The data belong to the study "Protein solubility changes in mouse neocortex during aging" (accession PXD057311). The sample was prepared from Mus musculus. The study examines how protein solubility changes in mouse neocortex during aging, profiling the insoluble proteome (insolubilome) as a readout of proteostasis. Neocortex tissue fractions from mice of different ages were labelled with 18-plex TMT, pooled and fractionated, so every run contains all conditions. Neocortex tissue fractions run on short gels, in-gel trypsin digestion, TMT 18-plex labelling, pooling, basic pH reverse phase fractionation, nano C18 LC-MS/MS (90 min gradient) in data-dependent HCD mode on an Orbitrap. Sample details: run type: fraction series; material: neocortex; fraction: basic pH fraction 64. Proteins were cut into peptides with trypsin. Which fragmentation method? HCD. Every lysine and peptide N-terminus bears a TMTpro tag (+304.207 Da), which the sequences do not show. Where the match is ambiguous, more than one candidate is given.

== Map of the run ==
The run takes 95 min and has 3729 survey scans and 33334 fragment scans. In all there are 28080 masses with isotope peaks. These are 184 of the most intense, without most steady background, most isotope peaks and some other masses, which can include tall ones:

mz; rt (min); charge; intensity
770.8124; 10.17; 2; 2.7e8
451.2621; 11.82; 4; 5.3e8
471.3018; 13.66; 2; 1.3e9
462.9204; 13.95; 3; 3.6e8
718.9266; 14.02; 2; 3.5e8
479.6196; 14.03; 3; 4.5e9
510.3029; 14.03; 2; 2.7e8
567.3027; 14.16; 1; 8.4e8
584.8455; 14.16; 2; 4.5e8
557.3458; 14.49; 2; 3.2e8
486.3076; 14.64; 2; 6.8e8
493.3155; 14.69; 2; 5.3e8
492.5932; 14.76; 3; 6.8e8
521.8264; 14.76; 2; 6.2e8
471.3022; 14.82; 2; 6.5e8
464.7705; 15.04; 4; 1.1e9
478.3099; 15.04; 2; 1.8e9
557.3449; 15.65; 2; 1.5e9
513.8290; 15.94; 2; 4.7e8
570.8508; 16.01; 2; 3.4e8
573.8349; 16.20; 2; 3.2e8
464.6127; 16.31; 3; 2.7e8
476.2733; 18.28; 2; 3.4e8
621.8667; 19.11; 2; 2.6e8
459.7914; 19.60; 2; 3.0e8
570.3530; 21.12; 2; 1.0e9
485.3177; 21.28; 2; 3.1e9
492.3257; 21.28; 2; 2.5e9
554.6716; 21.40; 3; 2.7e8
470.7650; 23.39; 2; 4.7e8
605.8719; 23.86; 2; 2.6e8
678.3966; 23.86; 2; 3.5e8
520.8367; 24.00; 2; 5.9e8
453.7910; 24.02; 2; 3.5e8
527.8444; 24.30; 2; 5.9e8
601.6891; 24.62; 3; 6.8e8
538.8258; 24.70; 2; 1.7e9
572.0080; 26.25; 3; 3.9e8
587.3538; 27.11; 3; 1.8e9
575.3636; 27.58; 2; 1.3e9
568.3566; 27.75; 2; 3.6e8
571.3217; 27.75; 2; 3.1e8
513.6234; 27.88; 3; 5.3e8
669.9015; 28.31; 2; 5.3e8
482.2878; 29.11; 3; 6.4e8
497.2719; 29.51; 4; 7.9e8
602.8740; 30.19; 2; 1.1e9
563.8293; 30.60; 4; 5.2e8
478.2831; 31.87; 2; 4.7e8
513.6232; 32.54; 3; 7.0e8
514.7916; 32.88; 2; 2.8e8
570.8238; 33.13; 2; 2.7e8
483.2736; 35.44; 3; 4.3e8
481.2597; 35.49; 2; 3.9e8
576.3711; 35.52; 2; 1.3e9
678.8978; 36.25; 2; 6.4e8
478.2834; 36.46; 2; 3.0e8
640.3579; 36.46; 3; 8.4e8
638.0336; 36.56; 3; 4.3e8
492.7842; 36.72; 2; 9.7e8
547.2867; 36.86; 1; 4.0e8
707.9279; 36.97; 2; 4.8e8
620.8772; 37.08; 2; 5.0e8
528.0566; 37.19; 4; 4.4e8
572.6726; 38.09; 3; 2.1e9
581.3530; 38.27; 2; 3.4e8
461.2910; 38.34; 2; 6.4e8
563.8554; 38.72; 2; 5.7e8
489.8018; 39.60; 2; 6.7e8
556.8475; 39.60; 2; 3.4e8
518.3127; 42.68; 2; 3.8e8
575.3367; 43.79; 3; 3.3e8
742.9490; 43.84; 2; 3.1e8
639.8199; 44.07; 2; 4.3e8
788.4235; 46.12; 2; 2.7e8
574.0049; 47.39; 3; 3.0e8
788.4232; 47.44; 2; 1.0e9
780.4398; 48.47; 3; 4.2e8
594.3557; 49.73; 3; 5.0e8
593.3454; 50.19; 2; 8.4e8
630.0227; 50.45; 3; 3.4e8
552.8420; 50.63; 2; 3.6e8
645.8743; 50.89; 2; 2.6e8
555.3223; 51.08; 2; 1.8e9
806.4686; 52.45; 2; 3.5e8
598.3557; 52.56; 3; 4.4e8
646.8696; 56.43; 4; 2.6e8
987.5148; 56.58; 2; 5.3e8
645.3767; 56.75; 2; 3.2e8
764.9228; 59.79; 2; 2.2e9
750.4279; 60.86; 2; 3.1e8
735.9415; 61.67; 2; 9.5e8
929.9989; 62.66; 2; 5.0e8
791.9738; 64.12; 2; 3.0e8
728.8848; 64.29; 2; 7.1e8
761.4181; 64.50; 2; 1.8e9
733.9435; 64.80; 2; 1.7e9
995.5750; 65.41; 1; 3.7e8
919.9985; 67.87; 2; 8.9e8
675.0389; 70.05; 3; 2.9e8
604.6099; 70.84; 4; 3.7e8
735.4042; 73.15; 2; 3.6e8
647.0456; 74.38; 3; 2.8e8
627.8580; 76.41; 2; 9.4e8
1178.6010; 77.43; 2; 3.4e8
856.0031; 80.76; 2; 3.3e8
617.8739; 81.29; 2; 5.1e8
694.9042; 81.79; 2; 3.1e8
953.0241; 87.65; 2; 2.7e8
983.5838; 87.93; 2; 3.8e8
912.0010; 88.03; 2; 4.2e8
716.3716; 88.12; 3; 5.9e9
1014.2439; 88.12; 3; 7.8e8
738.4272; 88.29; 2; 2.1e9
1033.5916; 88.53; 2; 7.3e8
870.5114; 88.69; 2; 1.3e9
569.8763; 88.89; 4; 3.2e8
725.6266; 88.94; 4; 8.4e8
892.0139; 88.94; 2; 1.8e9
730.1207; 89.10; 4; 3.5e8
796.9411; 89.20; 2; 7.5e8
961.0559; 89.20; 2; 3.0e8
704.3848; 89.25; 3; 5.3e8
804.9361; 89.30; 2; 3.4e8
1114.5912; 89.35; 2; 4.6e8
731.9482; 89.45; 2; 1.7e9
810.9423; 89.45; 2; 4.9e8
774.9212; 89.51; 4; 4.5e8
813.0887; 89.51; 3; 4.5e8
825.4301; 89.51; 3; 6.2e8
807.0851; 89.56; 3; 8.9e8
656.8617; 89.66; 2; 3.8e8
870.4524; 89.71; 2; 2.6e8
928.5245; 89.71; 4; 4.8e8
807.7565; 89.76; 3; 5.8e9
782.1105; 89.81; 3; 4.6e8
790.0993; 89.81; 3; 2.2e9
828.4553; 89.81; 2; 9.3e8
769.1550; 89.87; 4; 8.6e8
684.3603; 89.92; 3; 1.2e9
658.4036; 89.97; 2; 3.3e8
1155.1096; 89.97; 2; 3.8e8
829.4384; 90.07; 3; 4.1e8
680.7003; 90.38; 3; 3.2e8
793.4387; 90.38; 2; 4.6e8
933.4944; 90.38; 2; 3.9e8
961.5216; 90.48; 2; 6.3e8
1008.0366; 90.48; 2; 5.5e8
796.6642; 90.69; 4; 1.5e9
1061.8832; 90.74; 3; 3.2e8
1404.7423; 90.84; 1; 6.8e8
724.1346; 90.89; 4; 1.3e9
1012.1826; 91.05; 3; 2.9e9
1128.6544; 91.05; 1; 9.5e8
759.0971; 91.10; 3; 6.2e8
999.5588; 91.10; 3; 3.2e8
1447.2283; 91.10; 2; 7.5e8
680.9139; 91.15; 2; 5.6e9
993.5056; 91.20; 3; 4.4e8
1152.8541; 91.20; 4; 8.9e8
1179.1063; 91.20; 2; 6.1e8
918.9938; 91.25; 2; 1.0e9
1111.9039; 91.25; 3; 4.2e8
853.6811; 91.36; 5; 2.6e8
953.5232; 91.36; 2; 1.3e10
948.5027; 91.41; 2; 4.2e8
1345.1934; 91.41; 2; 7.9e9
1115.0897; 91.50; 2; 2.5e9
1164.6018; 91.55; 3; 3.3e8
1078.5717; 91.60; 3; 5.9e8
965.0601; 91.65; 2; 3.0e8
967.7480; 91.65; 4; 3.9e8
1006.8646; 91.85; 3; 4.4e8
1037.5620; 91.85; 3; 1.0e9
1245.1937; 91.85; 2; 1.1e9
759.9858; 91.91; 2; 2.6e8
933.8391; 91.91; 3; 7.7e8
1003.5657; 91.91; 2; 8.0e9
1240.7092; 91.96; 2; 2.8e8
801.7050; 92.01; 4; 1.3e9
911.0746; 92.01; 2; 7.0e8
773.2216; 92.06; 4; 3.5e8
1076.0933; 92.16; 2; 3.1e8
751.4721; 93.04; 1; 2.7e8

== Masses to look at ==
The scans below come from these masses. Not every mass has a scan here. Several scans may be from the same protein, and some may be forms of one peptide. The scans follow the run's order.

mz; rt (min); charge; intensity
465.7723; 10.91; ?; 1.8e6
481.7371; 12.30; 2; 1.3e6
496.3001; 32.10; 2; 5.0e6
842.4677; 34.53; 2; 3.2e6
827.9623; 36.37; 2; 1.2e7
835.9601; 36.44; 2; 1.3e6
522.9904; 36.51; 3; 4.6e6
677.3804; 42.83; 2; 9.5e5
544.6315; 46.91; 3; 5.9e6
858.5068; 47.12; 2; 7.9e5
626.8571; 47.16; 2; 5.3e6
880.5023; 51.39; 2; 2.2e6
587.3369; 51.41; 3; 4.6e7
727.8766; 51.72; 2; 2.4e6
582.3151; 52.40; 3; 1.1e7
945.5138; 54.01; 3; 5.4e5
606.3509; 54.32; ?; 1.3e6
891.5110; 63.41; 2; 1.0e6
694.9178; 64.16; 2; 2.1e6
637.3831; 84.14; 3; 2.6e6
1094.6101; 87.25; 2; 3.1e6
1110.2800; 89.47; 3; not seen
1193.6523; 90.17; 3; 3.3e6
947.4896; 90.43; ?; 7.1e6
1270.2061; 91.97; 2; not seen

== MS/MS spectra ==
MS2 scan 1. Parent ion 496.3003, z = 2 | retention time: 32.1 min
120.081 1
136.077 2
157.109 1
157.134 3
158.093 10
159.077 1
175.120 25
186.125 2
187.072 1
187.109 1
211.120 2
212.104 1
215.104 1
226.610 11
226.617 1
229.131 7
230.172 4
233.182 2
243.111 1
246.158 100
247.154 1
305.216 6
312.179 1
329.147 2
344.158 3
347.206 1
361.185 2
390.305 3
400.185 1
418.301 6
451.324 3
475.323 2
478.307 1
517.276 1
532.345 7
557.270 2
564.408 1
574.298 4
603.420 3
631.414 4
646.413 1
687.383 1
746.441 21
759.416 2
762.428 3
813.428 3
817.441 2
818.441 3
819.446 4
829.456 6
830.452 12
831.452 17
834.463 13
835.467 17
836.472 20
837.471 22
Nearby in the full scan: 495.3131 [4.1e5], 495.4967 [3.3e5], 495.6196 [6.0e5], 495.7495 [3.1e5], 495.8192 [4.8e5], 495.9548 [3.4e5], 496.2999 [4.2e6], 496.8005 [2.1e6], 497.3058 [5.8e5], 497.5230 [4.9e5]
Ions assigned:
175.12 y1
246.16 y2
361.19 y3
517.28 y5
574.30 y6
418.30 b1
475.32 b2
532.35 b3
631.41 b4
746.44 b5
157.11 y1-H2O
158.09 y1-NH3
229.13 y2-NH3
344.16 y3-NH3
557.27 y6-NH3
390.31 a1
603.42 a4
159.08 internal DA-CO
187.07 internal DA
187.11 internal VD-CO
215.10 internal VD
329.15 internal GGVD
305.22 intact tag
Leading candidate: LGGVDAR, good
From: Protein HEXIM1 (Hexim1, Q8R409)

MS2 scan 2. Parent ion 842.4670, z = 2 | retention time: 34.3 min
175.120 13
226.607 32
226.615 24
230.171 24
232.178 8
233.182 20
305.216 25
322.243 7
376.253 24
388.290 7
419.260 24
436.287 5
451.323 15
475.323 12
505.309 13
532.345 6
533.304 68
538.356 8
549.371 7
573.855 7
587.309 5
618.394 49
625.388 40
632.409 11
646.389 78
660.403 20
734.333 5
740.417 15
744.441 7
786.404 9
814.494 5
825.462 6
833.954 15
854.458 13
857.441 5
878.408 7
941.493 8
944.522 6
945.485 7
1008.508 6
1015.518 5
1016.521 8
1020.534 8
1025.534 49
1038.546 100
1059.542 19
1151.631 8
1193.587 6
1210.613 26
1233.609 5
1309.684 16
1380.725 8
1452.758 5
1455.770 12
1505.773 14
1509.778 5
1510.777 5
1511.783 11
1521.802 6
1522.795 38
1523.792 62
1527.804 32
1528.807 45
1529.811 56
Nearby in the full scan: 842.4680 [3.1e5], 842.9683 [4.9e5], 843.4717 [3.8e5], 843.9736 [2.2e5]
Ions assigned:
451.32 y1
538.36 y2
625.39 y3
740.42 y4
854.46 y5
941.49 y6
1038.55 y7
1151.63 y8
419.26 b1
533.30 b2
646.39 b3
944.52 b6
1059.54 b7
1233.61 b9
1020.53 y7-H2O
505.31 a2
618.39 a3
833.95 prec-NH3++
305.22 intact tag
Leading candidate: NNLPSNDSSK, firm
From: Nucleolar transcription factor 1 (Ubtf, P25976)

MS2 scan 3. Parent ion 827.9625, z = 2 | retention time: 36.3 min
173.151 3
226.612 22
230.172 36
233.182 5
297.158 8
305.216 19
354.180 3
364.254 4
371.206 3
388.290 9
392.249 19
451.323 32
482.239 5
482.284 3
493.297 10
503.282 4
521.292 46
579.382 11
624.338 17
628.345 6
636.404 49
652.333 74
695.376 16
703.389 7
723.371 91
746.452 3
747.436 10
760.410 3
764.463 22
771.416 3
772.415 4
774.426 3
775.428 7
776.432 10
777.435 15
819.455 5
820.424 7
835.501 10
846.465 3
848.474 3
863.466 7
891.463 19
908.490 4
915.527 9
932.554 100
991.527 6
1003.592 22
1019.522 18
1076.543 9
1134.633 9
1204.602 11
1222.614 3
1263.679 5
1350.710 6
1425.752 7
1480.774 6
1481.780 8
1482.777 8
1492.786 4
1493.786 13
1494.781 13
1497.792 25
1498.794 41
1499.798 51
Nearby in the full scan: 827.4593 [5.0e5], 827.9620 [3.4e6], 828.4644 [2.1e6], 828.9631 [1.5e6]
Ions assigned:
451.32 y1
579.38 y2
636.40 y3
764.46 y4
835.50 y5
932.55 y6
1003.59 y7
1134.63 y8
1263.68 y9
392.25 b1
521.29 b2
652.33 b3
723.37 b4
820.42 b5
891.46 b6
1019.52 b7
1076.54 b8
1204.60 b9
746.45 y4-H2O
747.44 y4-NH3
915.53 y6-NH3
503.28 b2-H2O
364.25 a1
493.30 a2
624.34 a3
695.38 a4
863.47 a6
991.53 a7
819.46 prec-NH3++
297.16 internal PAQ
354.18 internal PAQG
482.24 internal PAQGQ
305.22 intact tag
Leading candidate: SEMAPAQGQK, firm
From: Ribosome-binding protein 1 (Rrbp1, Q99PL5)

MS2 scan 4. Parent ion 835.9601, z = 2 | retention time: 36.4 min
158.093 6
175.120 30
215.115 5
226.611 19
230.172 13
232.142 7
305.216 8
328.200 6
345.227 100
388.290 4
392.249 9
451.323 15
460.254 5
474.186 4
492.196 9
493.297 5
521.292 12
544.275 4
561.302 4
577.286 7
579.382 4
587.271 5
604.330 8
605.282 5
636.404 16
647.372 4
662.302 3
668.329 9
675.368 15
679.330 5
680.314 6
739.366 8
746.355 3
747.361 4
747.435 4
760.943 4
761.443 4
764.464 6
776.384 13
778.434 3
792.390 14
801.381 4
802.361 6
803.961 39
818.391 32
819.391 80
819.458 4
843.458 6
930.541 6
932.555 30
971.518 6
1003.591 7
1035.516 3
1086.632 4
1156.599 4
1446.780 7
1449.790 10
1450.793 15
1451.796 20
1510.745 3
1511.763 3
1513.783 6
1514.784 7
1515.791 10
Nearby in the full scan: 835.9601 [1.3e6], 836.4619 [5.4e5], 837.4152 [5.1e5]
Against scan 3, the neutral mass is about 16.00 Da heavier. Recurring here: scan 3's b1, b2, y1, y2, y3, y4, y6 and y7. Moved by the same mass: that scan's b3 to 668.33, b4 to 739.37, b7 to 1035.52.
Ions assigned:
451.32 y1
579.38 y2
636.40 y3
764.46 y4
932.56 y6
1003.59 y7
392.25 b1
521.29 b2
668.33 b3
739.37 b4
1035.52 b7
747.44 y4-NH3
1086.63 y8-CH4SO
604.33 b3-CH4SO
675.37 b4-CH4SO
843.46 b6-CH4SO
971.52 b7-CH4SO
1156.60 b9-CH4SO
493.30 a2
803.96 prec-CH4SO++
305.22 intact tag
Leading candidate: SEM(ox)APAQGQK, firm
From: Ribosome-binding protein 1 (Rrbp1, Q99PL5)

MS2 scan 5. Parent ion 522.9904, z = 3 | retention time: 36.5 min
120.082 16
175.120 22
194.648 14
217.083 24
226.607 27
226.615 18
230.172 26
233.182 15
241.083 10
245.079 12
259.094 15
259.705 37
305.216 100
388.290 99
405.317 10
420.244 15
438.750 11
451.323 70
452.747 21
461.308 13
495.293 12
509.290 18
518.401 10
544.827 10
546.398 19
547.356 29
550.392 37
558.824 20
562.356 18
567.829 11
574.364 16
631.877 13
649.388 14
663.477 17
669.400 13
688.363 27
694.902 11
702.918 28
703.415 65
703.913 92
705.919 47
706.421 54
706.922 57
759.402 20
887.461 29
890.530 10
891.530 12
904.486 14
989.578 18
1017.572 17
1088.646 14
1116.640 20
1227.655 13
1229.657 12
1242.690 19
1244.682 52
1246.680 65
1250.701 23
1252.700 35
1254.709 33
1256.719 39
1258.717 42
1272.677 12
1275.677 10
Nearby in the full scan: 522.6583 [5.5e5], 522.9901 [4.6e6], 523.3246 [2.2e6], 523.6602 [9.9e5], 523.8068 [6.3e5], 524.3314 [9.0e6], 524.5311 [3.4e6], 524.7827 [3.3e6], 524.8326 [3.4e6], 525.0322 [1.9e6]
Ions assigned:
451.32 y1
550.39 y2
663.48 y3
574.36 y7++
420.24 b1
904.49 b5
452.75 b5++
1017.57 b6
509.29 b6++
1116.64 b7
558.82 b7++
688.36 b3-NH3
759.40 b4-NH3
887.46 b5-NH3
989.58 a6
1088.65 a7
305.22 intact tag
Leading candidate: DREAQLVK, firm
From: Solute carrier family 12 member 4 (Slc12a4, Q9JIS8) (or a close relative)

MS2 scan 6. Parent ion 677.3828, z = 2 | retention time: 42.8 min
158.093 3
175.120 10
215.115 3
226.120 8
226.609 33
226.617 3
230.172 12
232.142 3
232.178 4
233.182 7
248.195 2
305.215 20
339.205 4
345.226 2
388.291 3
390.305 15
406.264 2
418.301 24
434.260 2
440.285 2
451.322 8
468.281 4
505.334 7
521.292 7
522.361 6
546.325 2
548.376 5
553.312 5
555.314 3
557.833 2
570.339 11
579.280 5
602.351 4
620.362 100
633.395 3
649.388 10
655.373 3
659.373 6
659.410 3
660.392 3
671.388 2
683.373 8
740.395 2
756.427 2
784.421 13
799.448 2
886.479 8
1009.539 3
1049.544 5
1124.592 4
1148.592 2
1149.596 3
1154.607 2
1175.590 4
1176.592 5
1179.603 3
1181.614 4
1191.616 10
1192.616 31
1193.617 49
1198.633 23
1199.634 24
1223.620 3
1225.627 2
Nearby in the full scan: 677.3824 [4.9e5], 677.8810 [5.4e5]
Ions assigned:
175.12 y1
232.14 y2
345.23 y3
570.34 y5
671.39 y6
799.45 y7
886.48 y8
468.28 b1
555.31 b2
683.37 b3
784.42 b4
1009.54 b6
158.09 y1-NH3
215.12 y2-NH3
553.31 y5-NH3
440.29 a1
655.37 a3
756.43 a4
305.22 intact tag
Leading candidate: YSQTPQIGR, good
From: Protein TANC2 (Tanc2, A2A690)

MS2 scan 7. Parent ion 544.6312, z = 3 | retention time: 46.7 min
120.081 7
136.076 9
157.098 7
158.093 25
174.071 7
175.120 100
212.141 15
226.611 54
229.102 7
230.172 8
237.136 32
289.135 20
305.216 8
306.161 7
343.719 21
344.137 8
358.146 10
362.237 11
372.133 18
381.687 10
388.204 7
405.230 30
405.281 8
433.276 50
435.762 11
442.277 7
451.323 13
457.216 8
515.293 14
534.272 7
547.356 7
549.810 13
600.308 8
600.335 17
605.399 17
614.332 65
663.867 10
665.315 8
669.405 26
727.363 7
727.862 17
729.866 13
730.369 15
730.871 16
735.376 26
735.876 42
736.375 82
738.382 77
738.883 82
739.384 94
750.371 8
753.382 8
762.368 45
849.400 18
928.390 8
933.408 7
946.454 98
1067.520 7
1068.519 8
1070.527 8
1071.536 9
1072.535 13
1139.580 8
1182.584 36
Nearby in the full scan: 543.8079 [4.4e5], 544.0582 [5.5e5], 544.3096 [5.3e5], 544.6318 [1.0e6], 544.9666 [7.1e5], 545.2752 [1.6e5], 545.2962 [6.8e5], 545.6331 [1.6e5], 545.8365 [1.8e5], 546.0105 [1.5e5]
Ions assigned:
175.12 y1
306.16 y2
405.23 y3
534.27 y4
665.32 y5
762.37 y6
381.69 y6++
849.40 y7
946.45 y8
600.31 y10++
362.24 b1
433.28 b2
343.72 b4++
435.76 b6++
549.81 b8++
614.33 b9++
663.87 b10++
158.09 y1-NH3
289.14 y2-NH3
388.20 y3-NH3
1182.58 y10-NH3
669.41 b4-NH3
405.28 a2
229.10 internal PM
358.15 internal PME
457.22 internal PMEV
305.22 intact tag
Leading candidate: GAPRPSPMEVMR, firm
From: Putative monooxygenase p33MONOX (P33monox, Q9DBN4)

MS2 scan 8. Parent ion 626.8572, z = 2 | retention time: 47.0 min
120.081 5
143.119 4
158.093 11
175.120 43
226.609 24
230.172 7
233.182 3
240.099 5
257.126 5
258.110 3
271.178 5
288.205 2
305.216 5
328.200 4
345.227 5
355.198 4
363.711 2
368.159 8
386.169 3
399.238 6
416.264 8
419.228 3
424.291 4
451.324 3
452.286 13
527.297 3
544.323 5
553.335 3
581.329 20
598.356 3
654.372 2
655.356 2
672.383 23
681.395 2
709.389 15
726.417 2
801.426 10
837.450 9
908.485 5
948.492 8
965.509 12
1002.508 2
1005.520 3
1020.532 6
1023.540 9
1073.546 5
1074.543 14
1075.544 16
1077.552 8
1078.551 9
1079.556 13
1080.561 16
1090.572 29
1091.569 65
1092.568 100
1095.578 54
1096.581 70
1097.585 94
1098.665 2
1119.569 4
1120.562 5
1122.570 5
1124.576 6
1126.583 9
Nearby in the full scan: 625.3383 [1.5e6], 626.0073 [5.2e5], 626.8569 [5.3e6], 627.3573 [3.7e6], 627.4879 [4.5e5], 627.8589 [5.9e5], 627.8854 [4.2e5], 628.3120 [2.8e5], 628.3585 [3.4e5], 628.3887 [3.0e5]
Ions assigned:
175.12 y1
288.21 y2
345.23 y3
416.26 y4
544.32 y5
672.38 y6
801.43 y7
452.29 b1
581.33 b2
709.39 b3
837.45 b4
908.49 b5
965.51 b6
158.09 y1-NH3
271.18 y2-NH3
328.20 y3-NH3
399.24 y4-NH3
527.30 y5-NH3
655.36 y6-NH3
424.29 a1
553.34 a2
681.40 a3
257.13 internal QAG
368.16 internal EQQ-H2O
386.17 internal EQQ
120.08 immonium F
305.22 intact tag
Leading candidate: FEQQAGLR, firm
From: Putative monooxygenase p33MONOX (P33monox, Q9DBN4)

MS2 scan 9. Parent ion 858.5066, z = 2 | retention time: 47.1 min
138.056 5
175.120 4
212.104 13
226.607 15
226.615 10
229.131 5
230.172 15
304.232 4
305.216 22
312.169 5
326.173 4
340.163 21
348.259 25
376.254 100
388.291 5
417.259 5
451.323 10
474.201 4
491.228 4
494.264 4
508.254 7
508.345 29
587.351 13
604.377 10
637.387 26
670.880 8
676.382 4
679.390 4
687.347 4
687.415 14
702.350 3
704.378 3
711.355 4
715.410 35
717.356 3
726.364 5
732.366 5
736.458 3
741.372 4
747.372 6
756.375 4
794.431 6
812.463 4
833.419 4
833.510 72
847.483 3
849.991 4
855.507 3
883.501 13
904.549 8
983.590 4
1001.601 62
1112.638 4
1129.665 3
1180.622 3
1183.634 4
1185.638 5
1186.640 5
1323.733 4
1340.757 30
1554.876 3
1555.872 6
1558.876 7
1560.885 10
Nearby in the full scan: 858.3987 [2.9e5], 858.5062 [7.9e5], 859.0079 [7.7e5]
Ions assigned:
451.32 y1
508.35 y2
637.39 y3
736.46 y4
833.51 y5
417.26 y5++
904.55 y6
1001.60 y7
1129.67 y8
1340.76 y10
670.88 y10++
376.25 b1
587.35 b3
715.41 b4
812.46 b5
883.50 b6
983.59 y7-H2O
1112.64 y8-NH3
1323.73 y10-NH3
348.26 a1
687.42 a4
855.51 a6
849.99 prec-NH3++
212.10 internal PN
326.17 internal PVE
340.16 internal PNQ
494.26 internal PAPVE
508.25 internal PNQPA
305.22 intact tag
Leading candidate: APNQPAPVEGK, firm
From: Reticulon-1 (Rtn1, Q8K0T0)

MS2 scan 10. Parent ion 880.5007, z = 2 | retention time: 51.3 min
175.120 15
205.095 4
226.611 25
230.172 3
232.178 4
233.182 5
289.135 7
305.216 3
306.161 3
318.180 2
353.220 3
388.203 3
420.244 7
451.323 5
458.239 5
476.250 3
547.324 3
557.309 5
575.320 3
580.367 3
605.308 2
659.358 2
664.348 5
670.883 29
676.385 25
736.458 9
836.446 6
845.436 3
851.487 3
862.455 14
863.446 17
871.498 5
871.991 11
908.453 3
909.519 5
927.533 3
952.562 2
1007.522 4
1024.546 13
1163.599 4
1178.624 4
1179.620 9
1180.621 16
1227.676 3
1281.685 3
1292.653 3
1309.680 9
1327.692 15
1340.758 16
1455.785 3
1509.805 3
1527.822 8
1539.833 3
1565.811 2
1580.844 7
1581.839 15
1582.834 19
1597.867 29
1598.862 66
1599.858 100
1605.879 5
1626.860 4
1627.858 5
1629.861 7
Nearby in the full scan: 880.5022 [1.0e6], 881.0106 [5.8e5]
Ions assigned:
451.32 y1
580.37 y2
736.46 y4
851.49 y5
1227.68 y8
1340.76 y9
670.88 y9++
420.24 b1
909.52 b5
1024.55 b6
1309.68 b9
1007.52 b6-NH3
1292.65 b9-NH3
1281.69 a9
871.50 prec-H2O++
871.99 prec-NH3++
305.22 intact tag
Leading candidate: DLGYRDGVEK, firm
From: Brain-enriched guanylate kinase-associated protein (Begain, Q68EF6)

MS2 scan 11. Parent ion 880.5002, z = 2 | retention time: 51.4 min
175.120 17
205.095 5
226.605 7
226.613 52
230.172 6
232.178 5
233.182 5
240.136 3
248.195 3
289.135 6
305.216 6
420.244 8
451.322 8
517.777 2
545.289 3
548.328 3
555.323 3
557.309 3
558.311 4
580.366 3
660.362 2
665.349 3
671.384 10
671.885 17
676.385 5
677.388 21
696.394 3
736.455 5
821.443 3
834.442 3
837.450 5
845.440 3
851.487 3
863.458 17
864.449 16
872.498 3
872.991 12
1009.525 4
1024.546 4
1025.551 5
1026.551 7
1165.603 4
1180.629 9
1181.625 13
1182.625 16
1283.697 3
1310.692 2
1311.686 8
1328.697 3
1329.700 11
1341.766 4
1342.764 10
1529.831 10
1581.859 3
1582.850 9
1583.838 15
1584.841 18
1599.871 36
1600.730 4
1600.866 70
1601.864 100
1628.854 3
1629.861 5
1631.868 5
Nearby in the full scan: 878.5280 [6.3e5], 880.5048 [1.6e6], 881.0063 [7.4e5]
Same precursor as scan 10 and at about the same time. The peaks in common include scan 10's b1, b6, y1, y2, y4 and y5.
Ions assigned:
451.32 y1
580.37 y2
736.46 y4
851.49 y5
420.24 b1
1024.55 b6
1180.63 b8
305.22 intact tag
Leading candidate: DLGYRDGVEK, good
From: Brain-enriched guanylate kinase-associated protein (Begain, Q68EF6)

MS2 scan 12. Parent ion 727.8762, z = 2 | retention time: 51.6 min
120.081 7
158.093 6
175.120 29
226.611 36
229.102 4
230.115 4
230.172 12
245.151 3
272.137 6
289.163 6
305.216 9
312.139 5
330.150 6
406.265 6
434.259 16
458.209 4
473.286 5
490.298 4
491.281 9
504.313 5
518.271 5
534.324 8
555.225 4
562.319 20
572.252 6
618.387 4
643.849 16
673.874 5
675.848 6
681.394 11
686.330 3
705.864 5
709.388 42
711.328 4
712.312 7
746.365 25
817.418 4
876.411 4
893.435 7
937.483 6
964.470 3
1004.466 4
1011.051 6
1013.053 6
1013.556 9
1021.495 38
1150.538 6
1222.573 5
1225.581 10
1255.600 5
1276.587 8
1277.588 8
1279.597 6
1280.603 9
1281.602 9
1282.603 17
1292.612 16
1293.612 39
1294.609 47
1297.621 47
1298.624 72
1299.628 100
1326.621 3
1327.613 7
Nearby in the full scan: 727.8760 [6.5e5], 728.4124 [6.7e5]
Ions assigned:
175.12 y1
289.16 y2
518.27 y4
746.37 y6
893.44 y7
964.47 y8
1021.50 y9
434.26 b1
491.28 b2
562.32 b3
709.39 b4
937.48 b6
158.09 y1-NH3
272.14 y2-NH3
876.41 y7-NH3
1004.47 y9-NH3
406.27 a1
534.32 a3
681.39 a4
312.14 internal PMT-H2O
330.15 internal PMT
458.21 internal PMTQ
572.25 internal PMTQN
120.08 immonium F
305.22 intact tag
Leading candidate: EGAFPMTQNR, firm
From: Conserved oligomeric Golgi complex subunit 1 (Cog1, Q9Z160)

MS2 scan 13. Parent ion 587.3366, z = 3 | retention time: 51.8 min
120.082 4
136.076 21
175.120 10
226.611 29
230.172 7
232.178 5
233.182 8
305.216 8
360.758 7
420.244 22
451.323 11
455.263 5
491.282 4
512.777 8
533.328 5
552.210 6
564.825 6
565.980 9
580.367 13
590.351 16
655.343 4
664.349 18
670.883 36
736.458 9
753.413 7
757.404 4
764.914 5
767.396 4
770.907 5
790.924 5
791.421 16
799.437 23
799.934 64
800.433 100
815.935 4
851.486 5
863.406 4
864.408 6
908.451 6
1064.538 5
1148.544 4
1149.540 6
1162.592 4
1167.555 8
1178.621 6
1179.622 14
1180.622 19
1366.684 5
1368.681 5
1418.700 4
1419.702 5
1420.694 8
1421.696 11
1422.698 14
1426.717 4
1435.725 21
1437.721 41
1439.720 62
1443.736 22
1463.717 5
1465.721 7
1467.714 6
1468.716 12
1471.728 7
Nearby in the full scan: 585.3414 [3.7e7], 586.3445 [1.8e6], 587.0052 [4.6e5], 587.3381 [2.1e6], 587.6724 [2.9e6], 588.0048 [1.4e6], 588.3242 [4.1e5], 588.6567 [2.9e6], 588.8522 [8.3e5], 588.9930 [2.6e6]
The same neutral mass as scan 10, in a different charge state and at about the same time. The peaks in common include that scan's b1, y1, y2, y4, y5 and y9++.
Ions assigned:
451.32 y1
580.37 y2
736.46 y4
851.49 y5
670.88 y9++
420.24 b1
533.33 b2
590.35 b3
753.41 b4
455.26 b5++
512.78 b6++
655.34 b9++
1064.54 b7-NH3
136.08 immonium Y
305.22 intact tag
Leading candidate: DLGYRDGVEK, firm
From: Brain-enriched guanylate kinase-associated protein (Begain, Q68EF6)

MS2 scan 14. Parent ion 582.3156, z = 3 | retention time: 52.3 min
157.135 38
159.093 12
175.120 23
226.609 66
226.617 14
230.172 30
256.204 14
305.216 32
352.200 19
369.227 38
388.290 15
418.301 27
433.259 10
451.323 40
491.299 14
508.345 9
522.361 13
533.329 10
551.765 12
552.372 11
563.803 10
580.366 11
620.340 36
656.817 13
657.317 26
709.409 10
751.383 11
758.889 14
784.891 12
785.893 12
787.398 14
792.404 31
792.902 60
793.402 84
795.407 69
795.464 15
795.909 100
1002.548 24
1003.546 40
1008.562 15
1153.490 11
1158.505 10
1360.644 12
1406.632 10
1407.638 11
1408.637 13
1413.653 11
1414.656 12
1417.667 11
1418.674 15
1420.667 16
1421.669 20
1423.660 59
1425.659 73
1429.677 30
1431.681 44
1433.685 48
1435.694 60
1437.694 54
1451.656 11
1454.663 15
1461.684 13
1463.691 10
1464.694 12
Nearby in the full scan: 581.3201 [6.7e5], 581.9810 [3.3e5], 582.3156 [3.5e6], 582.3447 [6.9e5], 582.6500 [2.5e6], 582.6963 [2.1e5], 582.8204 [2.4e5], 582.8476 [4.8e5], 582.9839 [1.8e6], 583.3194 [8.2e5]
Ions assigned:
451.32 y1
580.37 y2
709.41 y3
433.26 y4++
491.30 b1
620.34 b2
751.38 b3
159.09 immonium W
305.22 intact tag
Leading candidate: WEMEREEK, good
From: GRIP1-associated protein 1 (Gripap1, Q8VD04)

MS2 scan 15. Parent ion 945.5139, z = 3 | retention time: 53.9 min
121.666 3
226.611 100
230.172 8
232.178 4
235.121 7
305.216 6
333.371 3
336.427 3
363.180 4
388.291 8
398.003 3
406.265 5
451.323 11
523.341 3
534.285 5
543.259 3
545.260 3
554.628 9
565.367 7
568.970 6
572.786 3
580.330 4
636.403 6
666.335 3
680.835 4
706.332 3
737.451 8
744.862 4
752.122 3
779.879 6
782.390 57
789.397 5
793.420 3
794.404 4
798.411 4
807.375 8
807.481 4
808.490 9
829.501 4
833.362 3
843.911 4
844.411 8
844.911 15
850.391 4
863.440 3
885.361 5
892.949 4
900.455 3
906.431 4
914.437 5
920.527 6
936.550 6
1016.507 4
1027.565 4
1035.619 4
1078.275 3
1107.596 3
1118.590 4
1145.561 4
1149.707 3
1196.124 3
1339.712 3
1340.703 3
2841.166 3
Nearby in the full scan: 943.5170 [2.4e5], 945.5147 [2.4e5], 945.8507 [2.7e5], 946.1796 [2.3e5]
Ions assigned:
451.32 y1
565.37 y2
636.40 y3
737.45 y4
808.49 y5
936.55 y6
1035.62 y7
406.27 b1
580.33 b3
782.39 b5
1016.51 b7
572.79 b8++
779.88 b12++
843.91 b13++
900.46 b14++
363.18 internal PHQ
706.33 internal PHQSQQ
305.22 intact tag
Leading candidate: TSSSDPHQSQQAQLVQATANK, good
From: Signal transducer and activator of transcription (Stat2, Q3UDU1)

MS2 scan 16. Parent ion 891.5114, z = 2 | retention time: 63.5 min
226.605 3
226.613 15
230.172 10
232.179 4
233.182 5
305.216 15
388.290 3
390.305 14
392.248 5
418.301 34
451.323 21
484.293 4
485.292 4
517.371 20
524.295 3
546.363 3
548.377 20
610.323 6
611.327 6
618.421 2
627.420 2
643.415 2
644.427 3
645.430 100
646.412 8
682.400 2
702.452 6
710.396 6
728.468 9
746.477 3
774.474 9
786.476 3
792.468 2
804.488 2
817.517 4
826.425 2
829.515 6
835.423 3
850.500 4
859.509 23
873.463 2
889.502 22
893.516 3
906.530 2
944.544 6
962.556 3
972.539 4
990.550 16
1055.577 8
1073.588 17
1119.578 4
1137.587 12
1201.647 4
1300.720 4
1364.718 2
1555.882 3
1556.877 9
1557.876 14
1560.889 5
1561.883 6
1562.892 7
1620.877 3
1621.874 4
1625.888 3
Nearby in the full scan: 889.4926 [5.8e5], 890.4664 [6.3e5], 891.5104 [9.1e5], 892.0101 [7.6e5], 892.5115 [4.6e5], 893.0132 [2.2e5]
Ions assigned:
451.32 y1
548.38 y2
645.43 y3
792.47 y4
893.52 y5
1364.72 y9
418.30 b1
517.37 b2
646.41 b3
774.47 b4
889.50 b5
990.55 b6
1137.59 b7
627.42 y3-H2O
728.47 y4-CH4SO
829.52 y5-CH4SO
944.54 y6-CH4SO
1201.65 y8-CH4SO
1300.72 y9-CH4SO
972.54 b6-H2O
1073.59 b7-CH4SO
1119.58 b7-H2O
390.31 a1
618.42 a3
746.48 a4
962.56 a6
859.51 prec-CH4SO++
305.22 intact tag
Leading candidate: IVEQDTM(ox)PPK, firm
From: Putative ATP-dependent RNA helicase Pl10 (D1Pas1, P16381) (or a close relative)

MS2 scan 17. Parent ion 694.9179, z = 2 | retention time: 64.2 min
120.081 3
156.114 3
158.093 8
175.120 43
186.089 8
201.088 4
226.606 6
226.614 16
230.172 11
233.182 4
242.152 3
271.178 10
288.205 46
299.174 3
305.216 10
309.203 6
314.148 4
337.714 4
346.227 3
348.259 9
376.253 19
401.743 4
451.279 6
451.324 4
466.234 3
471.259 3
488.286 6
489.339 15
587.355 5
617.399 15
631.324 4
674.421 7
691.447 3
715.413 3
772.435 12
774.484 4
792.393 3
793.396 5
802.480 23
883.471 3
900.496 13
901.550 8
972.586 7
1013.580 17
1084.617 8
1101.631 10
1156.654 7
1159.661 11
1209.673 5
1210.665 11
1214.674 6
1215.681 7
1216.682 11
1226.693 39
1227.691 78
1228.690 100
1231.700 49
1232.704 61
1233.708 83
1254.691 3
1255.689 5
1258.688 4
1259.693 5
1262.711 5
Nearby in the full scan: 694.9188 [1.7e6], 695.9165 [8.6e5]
Ions assigned:
175.12 y1
288.21 y2
488.29 y4
587.36 y5
715.41 y6
772.44 y7
900.50 y8
1013.58 y9
376.25 b1
489.34 b2
617.40 b3
674.42 b4
802.48 b5
901.55 b6
972.59 b7
1101.63 b8
158.09 y1-NH3
271.18 y2-NH3
471.26 y4-NH3
883.47 y8-NH3
348.26 a1
774.48 a5
299.17 internal LQG
314.15 internal QGQ
305.22 intact tag
Leading candidate: ALQGQVAELR, firm
From: Rho GTPase-activating protein 22 (Arhgap22, Q8BL80)

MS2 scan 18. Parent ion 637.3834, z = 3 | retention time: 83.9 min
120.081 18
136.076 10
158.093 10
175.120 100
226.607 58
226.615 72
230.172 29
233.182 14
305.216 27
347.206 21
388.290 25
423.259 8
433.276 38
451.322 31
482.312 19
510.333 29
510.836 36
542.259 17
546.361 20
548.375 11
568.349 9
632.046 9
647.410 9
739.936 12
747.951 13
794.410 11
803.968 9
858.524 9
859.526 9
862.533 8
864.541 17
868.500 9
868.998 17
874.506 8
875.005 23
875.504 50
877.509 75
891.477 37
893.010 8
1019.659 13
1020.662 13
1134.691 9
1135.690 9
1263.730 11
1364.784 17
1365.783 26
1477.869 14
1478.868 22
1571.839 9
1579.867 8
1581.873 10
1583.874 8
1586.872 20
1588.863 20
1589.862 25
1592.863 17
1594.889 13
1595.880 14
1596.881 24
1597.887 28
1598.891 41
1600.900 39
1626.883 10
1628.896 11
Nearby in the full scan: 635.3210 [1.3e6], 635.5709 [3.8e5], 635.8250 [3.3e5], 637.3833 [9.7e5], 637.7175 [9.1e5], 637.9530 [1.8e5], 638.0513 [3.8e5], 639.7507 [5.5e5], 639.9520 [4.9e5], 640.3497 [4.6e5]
Ions assigned:
175.12 y1
1019.66 y6
510.33 y6++
1134.69 y7
1263.73 y8
1364.78 y9
1477.87 y10
433.28 b1
546.36 b2
647.41 b3
891.48 b5
158.09 y1-NH3
305.22 intact tag
510.84 y6++ M+1
1020.66 y6 M+1
1135.69 y7 M+1
1365.78 y9 M+1
1478.87 y10 M+1
Leading candidate: QLTEDVAKLER, firm
From: Deubiquitinase OTUD6B (Otud6b, Q8K2H2)

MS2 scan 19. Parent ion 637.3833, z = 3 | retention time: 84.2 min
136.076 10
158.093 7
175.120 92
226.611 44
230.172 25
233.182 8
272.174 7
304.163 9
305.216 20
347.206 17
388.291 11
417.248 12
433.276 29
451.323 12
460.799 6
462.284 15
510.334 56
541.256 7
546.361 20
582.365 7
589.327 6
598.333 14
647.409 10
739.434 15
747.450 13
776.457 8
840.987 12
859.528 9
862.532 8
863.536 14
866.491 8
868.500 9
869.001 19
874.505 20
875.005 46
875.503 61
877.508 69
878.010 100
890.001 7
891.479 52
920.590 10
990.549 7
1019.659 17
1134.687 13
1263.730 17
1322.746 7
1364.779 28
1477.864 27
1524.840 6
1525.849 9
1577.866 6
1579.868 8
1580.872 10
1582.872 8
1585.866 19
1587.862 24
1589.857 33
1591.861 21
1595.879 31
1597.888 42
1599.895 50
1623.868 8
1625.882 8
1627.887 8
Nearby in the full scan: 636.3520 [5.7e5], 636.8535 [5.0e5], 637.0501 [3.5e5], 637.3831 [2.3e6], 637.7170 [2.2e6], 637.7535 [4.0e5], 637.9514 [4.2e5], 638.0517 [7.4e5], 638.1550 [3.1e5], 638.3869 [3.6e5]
Same precursor as scan 18 and at about the same time. The peaks in common include scan 18's b5, y1, y6, y6++, y7, y8, y9 and y10.
Ions assigned:
175.12 y1
304.16 y2
417.25 y3
920.59 y5
460.80 y5++
1019.66 y6
510.33 y6++
1134.69 y7
1263.73 y8
1364.78 y9
1477.86 y10
739.43 y10++
433.28 b1
546.36 b2
647.41 b3
776.46 b4
891.48 b5
990.55 b6
747.45 b8++
158.09 y1-NH3
305.22 intact tag
Leading candidate: QLTEDVAKLER, firm
From: Deubiquitinase OTUD6B (Otud6b, Q8K2H2)

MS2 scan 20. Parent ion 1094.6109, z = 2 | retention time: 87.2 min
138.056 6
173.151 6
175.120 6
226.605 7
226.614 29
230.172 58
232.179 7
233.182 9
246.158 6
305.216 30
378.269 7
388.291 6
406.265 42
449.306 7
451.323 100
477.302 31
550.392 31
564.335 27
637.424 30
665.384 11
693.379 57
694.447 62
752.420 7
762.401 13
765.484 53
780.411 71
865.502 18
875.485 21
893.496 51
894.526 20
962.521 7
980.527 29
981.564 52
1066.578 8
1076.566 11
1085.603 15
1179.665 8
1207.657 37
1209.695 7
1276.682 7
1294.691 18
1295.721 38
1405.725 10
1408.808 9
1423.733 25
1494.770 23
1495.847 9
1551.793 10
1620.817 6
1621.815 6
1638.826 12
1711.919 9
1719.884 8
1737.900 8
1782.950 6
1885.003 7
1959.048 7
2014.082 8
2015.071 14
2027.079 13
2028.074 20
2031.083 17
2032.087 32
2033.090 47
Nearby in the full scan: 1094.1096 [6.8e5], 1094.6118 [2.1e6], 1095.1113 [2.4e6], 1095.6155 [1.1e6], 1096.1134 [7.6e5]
Ions assigned:
451.32 y1
550.39 y2
637.42 y3
694.45 y4
765.48 y5
894.53 y6
981.56 y7
1295.72 y10
1408.81 y11
1495.85 y12
1711.92 y14
1782.95 y15
406.27 b1
477.30 b2
564.34 b3
693.38 b4
780.41 b5
893.50 b6
980.53 b7
1207.66 b9
1294.69 b10
1423.73 b11
1494.77 b12
1551.79 b13
1638.83 b14
1737.90 b15
762.40 b5-H2O
875.49 b6-H2O
962.52 b7-H2O
1076.57 b8-H2O
1276.68 b10-H2O
1405.73 b11-H2O
1620.82 b14-H2O
1719.88 b15-H2O
378.27 a1
449.31 a2
665.38 a4
752.42 a5
865.50 a6
1179.67 a9
1085.60 prec-H2O++
305.22 intact tag
1621.82 b14-H2O M+1
Leading candidate: TASESISNLSEAGSVK, firm
From: CAP-Gly domain-containing linker protein 1 (Clip1, Q922J3)

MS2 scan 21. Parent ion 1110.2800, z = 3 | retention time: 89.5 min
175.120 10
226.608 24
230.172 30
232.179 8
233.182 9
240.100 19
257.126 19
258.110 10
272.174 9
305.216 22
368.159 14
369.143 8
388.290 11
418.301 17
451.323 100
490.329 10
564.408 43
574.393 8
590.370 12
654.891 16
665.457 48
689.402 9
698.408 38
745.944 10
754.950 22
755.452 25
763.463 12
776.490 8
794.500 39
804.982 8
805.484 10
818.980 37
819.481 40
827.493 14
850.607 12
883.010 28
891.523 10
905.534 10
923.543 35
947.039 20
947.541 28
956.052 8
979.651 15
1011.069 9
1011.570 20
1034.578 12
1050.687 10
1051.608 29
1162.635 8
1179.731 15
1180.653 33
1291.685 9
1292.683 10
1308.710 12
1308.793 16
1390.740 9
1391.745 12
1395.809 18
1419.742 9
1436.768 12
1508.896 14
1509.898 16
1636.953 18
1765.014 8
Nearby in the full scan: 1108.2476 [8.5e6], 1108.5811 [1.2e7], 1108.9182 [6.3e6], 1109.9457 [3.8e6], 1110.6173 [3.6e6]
Ions assigned:
451.32 y1
564.41 y2
665.46 y3
794.50 y4
923.54 y5
1051.61 y6
1180.65 y7
1308.71 y8
1436.77 y9
418.30 b1
850.61 b2
979.65 b3
490.33 b3++
1050.69 b4
1179.73 b5
590.37 b5++
654.89 b6++
1395.81 b7
698.41 b7++
1508.90 b8
754.95 b8++
1636.95 b9
818.98 b9++
1765.01 b10
883.01 b10++
947.04 b11++
1011.07 b12++
776.49 y4-H2O
905.53 y5-H2O
1034.58 y6-NH3
1162.64 y7-H2O
1291.69 y8-NH3
1419.74 y9-NH3
689.40 b7-H2O++
745.94 b8-H2O++
240.10 internal QE-H2O
257.13 internal QQ
258.11 internal QE
305.22 intact tag
755.45 b8++ M+1
819.48 b9++ M+1
947.54 b11++ M+1
1011.57 b12++ M+1
1292.68 y8-NH3 M+1
1509.90 b8 M+1
Leading candidate: LKEAEESLQQQQQEQEETLK, firm
From: GRIP1-associated protein 1 (Gripap1, Q8VD04)

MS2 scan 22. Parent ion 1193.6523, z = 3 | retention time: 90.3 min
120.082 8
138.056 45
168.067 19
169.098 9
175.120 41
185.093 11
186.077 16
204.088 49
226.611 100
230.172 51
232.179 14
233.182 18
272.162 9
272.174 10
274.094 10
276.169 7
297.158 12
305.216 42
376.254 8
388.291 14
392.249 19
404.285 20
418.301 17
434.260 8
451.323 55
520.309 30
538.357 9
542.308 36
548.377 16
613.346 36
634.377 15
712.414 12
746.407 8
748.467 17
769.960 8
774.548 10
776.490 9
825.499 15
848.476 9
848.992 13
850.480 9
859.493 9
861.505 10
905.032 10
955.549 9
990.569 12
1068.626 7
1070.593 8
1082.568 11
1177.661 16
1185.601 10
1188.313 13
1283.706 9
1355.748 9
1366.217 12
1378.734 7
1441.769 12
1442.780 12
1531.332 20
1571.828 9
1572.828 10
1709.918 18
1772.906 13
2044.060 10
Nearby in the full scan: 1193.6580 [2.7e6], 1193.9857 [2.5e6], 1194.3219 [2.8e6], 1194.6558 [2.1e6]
Ions assigned:
175.12 y1
542.31 y5
613.35 y6
712.41 y7
825.50 y8
1283.71 y12
1441.77 y14
392.25 b1
520.31 b2
746.41 b4
859.49 b5
272.16 internal SAL
297.16 internal PAQ
305.22 intact tag
1442.78 y14 M+1
Leading candidate: SQPELSTGKSALNSESASELELVAPAQAR, good
From: PEX5-related protein (Pex5l, Q8C437)

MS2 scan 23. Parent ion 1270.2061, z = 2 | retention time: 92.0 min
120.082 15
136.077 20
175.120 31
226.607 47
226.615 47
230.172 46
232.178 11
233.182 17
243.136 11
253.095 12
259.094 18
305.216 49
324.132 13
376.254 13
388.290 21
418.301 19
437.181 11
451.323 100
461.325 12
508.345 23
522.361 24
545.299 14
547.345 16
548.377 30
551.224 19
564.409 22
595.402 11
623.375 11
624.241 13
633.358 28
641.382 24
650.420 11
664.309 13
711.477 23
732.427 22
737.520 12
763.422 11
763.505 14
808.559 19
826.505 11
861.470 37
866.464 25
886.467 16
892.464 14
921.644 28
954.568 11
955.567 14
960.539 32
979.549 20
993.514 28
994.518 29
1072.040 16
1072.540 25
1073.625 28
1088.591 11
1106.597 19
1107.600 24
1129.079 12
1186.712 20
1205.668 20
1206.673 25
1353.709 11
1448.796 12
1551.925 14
Ions assigned:
451.32 y1
522.36 y2
650.42 y3
763.51 y4
1353.71 y9
376.25 b1
633.36 b3
732.43 b4
861.47 b5
960.54 b6
1073.63 b7
1186.71 b8
1448.80 y10-H2O
305.22 intact tag
Leading candidate: AQEVEVLLSENEMLQAK, firm
From: GRIP1-associated protein 1 (Gripap1, Q8VD04)

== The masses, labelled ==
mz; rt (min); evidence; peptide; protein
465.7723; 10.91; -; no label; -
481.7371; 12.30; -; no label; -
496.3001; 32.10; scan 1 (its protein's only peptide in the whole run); LGGVDAR; Hexim1 (rests on one peptide)
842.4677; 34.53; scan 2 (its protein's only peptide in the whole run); NNLPSNDSSK; Ubtf (rests on one peptide)
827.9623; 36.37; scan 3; SEMAPAQGQK; Rrbp1
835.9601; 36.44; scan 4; SEM(ox)APAQGQK; Rrbp1
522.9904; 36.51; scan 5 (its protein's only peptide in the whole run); DREAQLVK; Slc12a4 (or a close relative) (rests on one peptide)
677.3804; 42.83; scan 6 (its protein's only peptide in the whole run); YSQTPQIGR; Tanc2 (rests on one peptide)
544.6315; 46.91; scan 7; GAPRPSPMEVMR; P33monox
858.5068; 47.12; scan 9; APNQPAPVEGK; Rtn1
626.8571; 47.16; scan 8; FEQQAGLR; P33monox
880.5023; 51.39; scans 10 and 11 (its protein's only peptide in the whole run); DLGYRDGVEK; Begain (rests on one peptide)
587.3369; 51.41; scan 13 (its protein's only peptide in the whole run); DLGYRDGVEK; Begain (rests on one peptide)
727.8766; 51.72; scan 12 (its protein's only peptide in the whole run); EGAFPMTQNR; Cog1 (rests on one peptide)
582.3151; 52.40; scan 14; WEMEREEK; Gripap1
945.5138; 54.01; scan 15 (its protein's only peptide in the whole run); TSSSDPHQSQQAQLVQATANK; Stat2 (rests on one peptide)
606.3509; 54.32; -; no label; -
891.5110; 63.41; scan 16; IVEQDTM(ox)PPK; D1Pas1 (or a close relative)
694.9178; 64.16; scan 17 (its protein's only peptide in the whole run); ALQGQVAELR; Arhgap22 (rests on one peptide)
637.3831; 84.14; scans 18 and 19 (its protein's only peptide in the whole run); QLTEDVAKLER; Otud6b (rests on one peptide)
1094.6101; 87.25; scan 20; TASESISNLSEAGSVK; Clip1
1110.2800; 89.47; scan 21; LKEAEESLQQQQQEQEETLK; Gripap1
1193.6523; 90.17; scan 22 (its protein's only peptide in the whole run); SQPELSTGKSALNSESASELELVAPAQAR; Pex5l (rests on one peptide)
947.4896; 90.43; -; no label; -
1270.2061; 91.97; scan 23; AQEVEVLLSENEMLQAK; Gripap1

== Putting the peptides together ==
- Scans 7 and 8: 2 peptides of Putative monooxygenase p33MONOX (P33monox, Q9DBN4). These scans cover residues 121-128 and 244-255 of its 303 residues.
- Scans 14, 21 and 23: 3 peptides of GRIP1-associated protein 1 (Gripap1, Q8VD04). These scans cover residues 65-81, 192-199 and 494-513 of its 806 residues.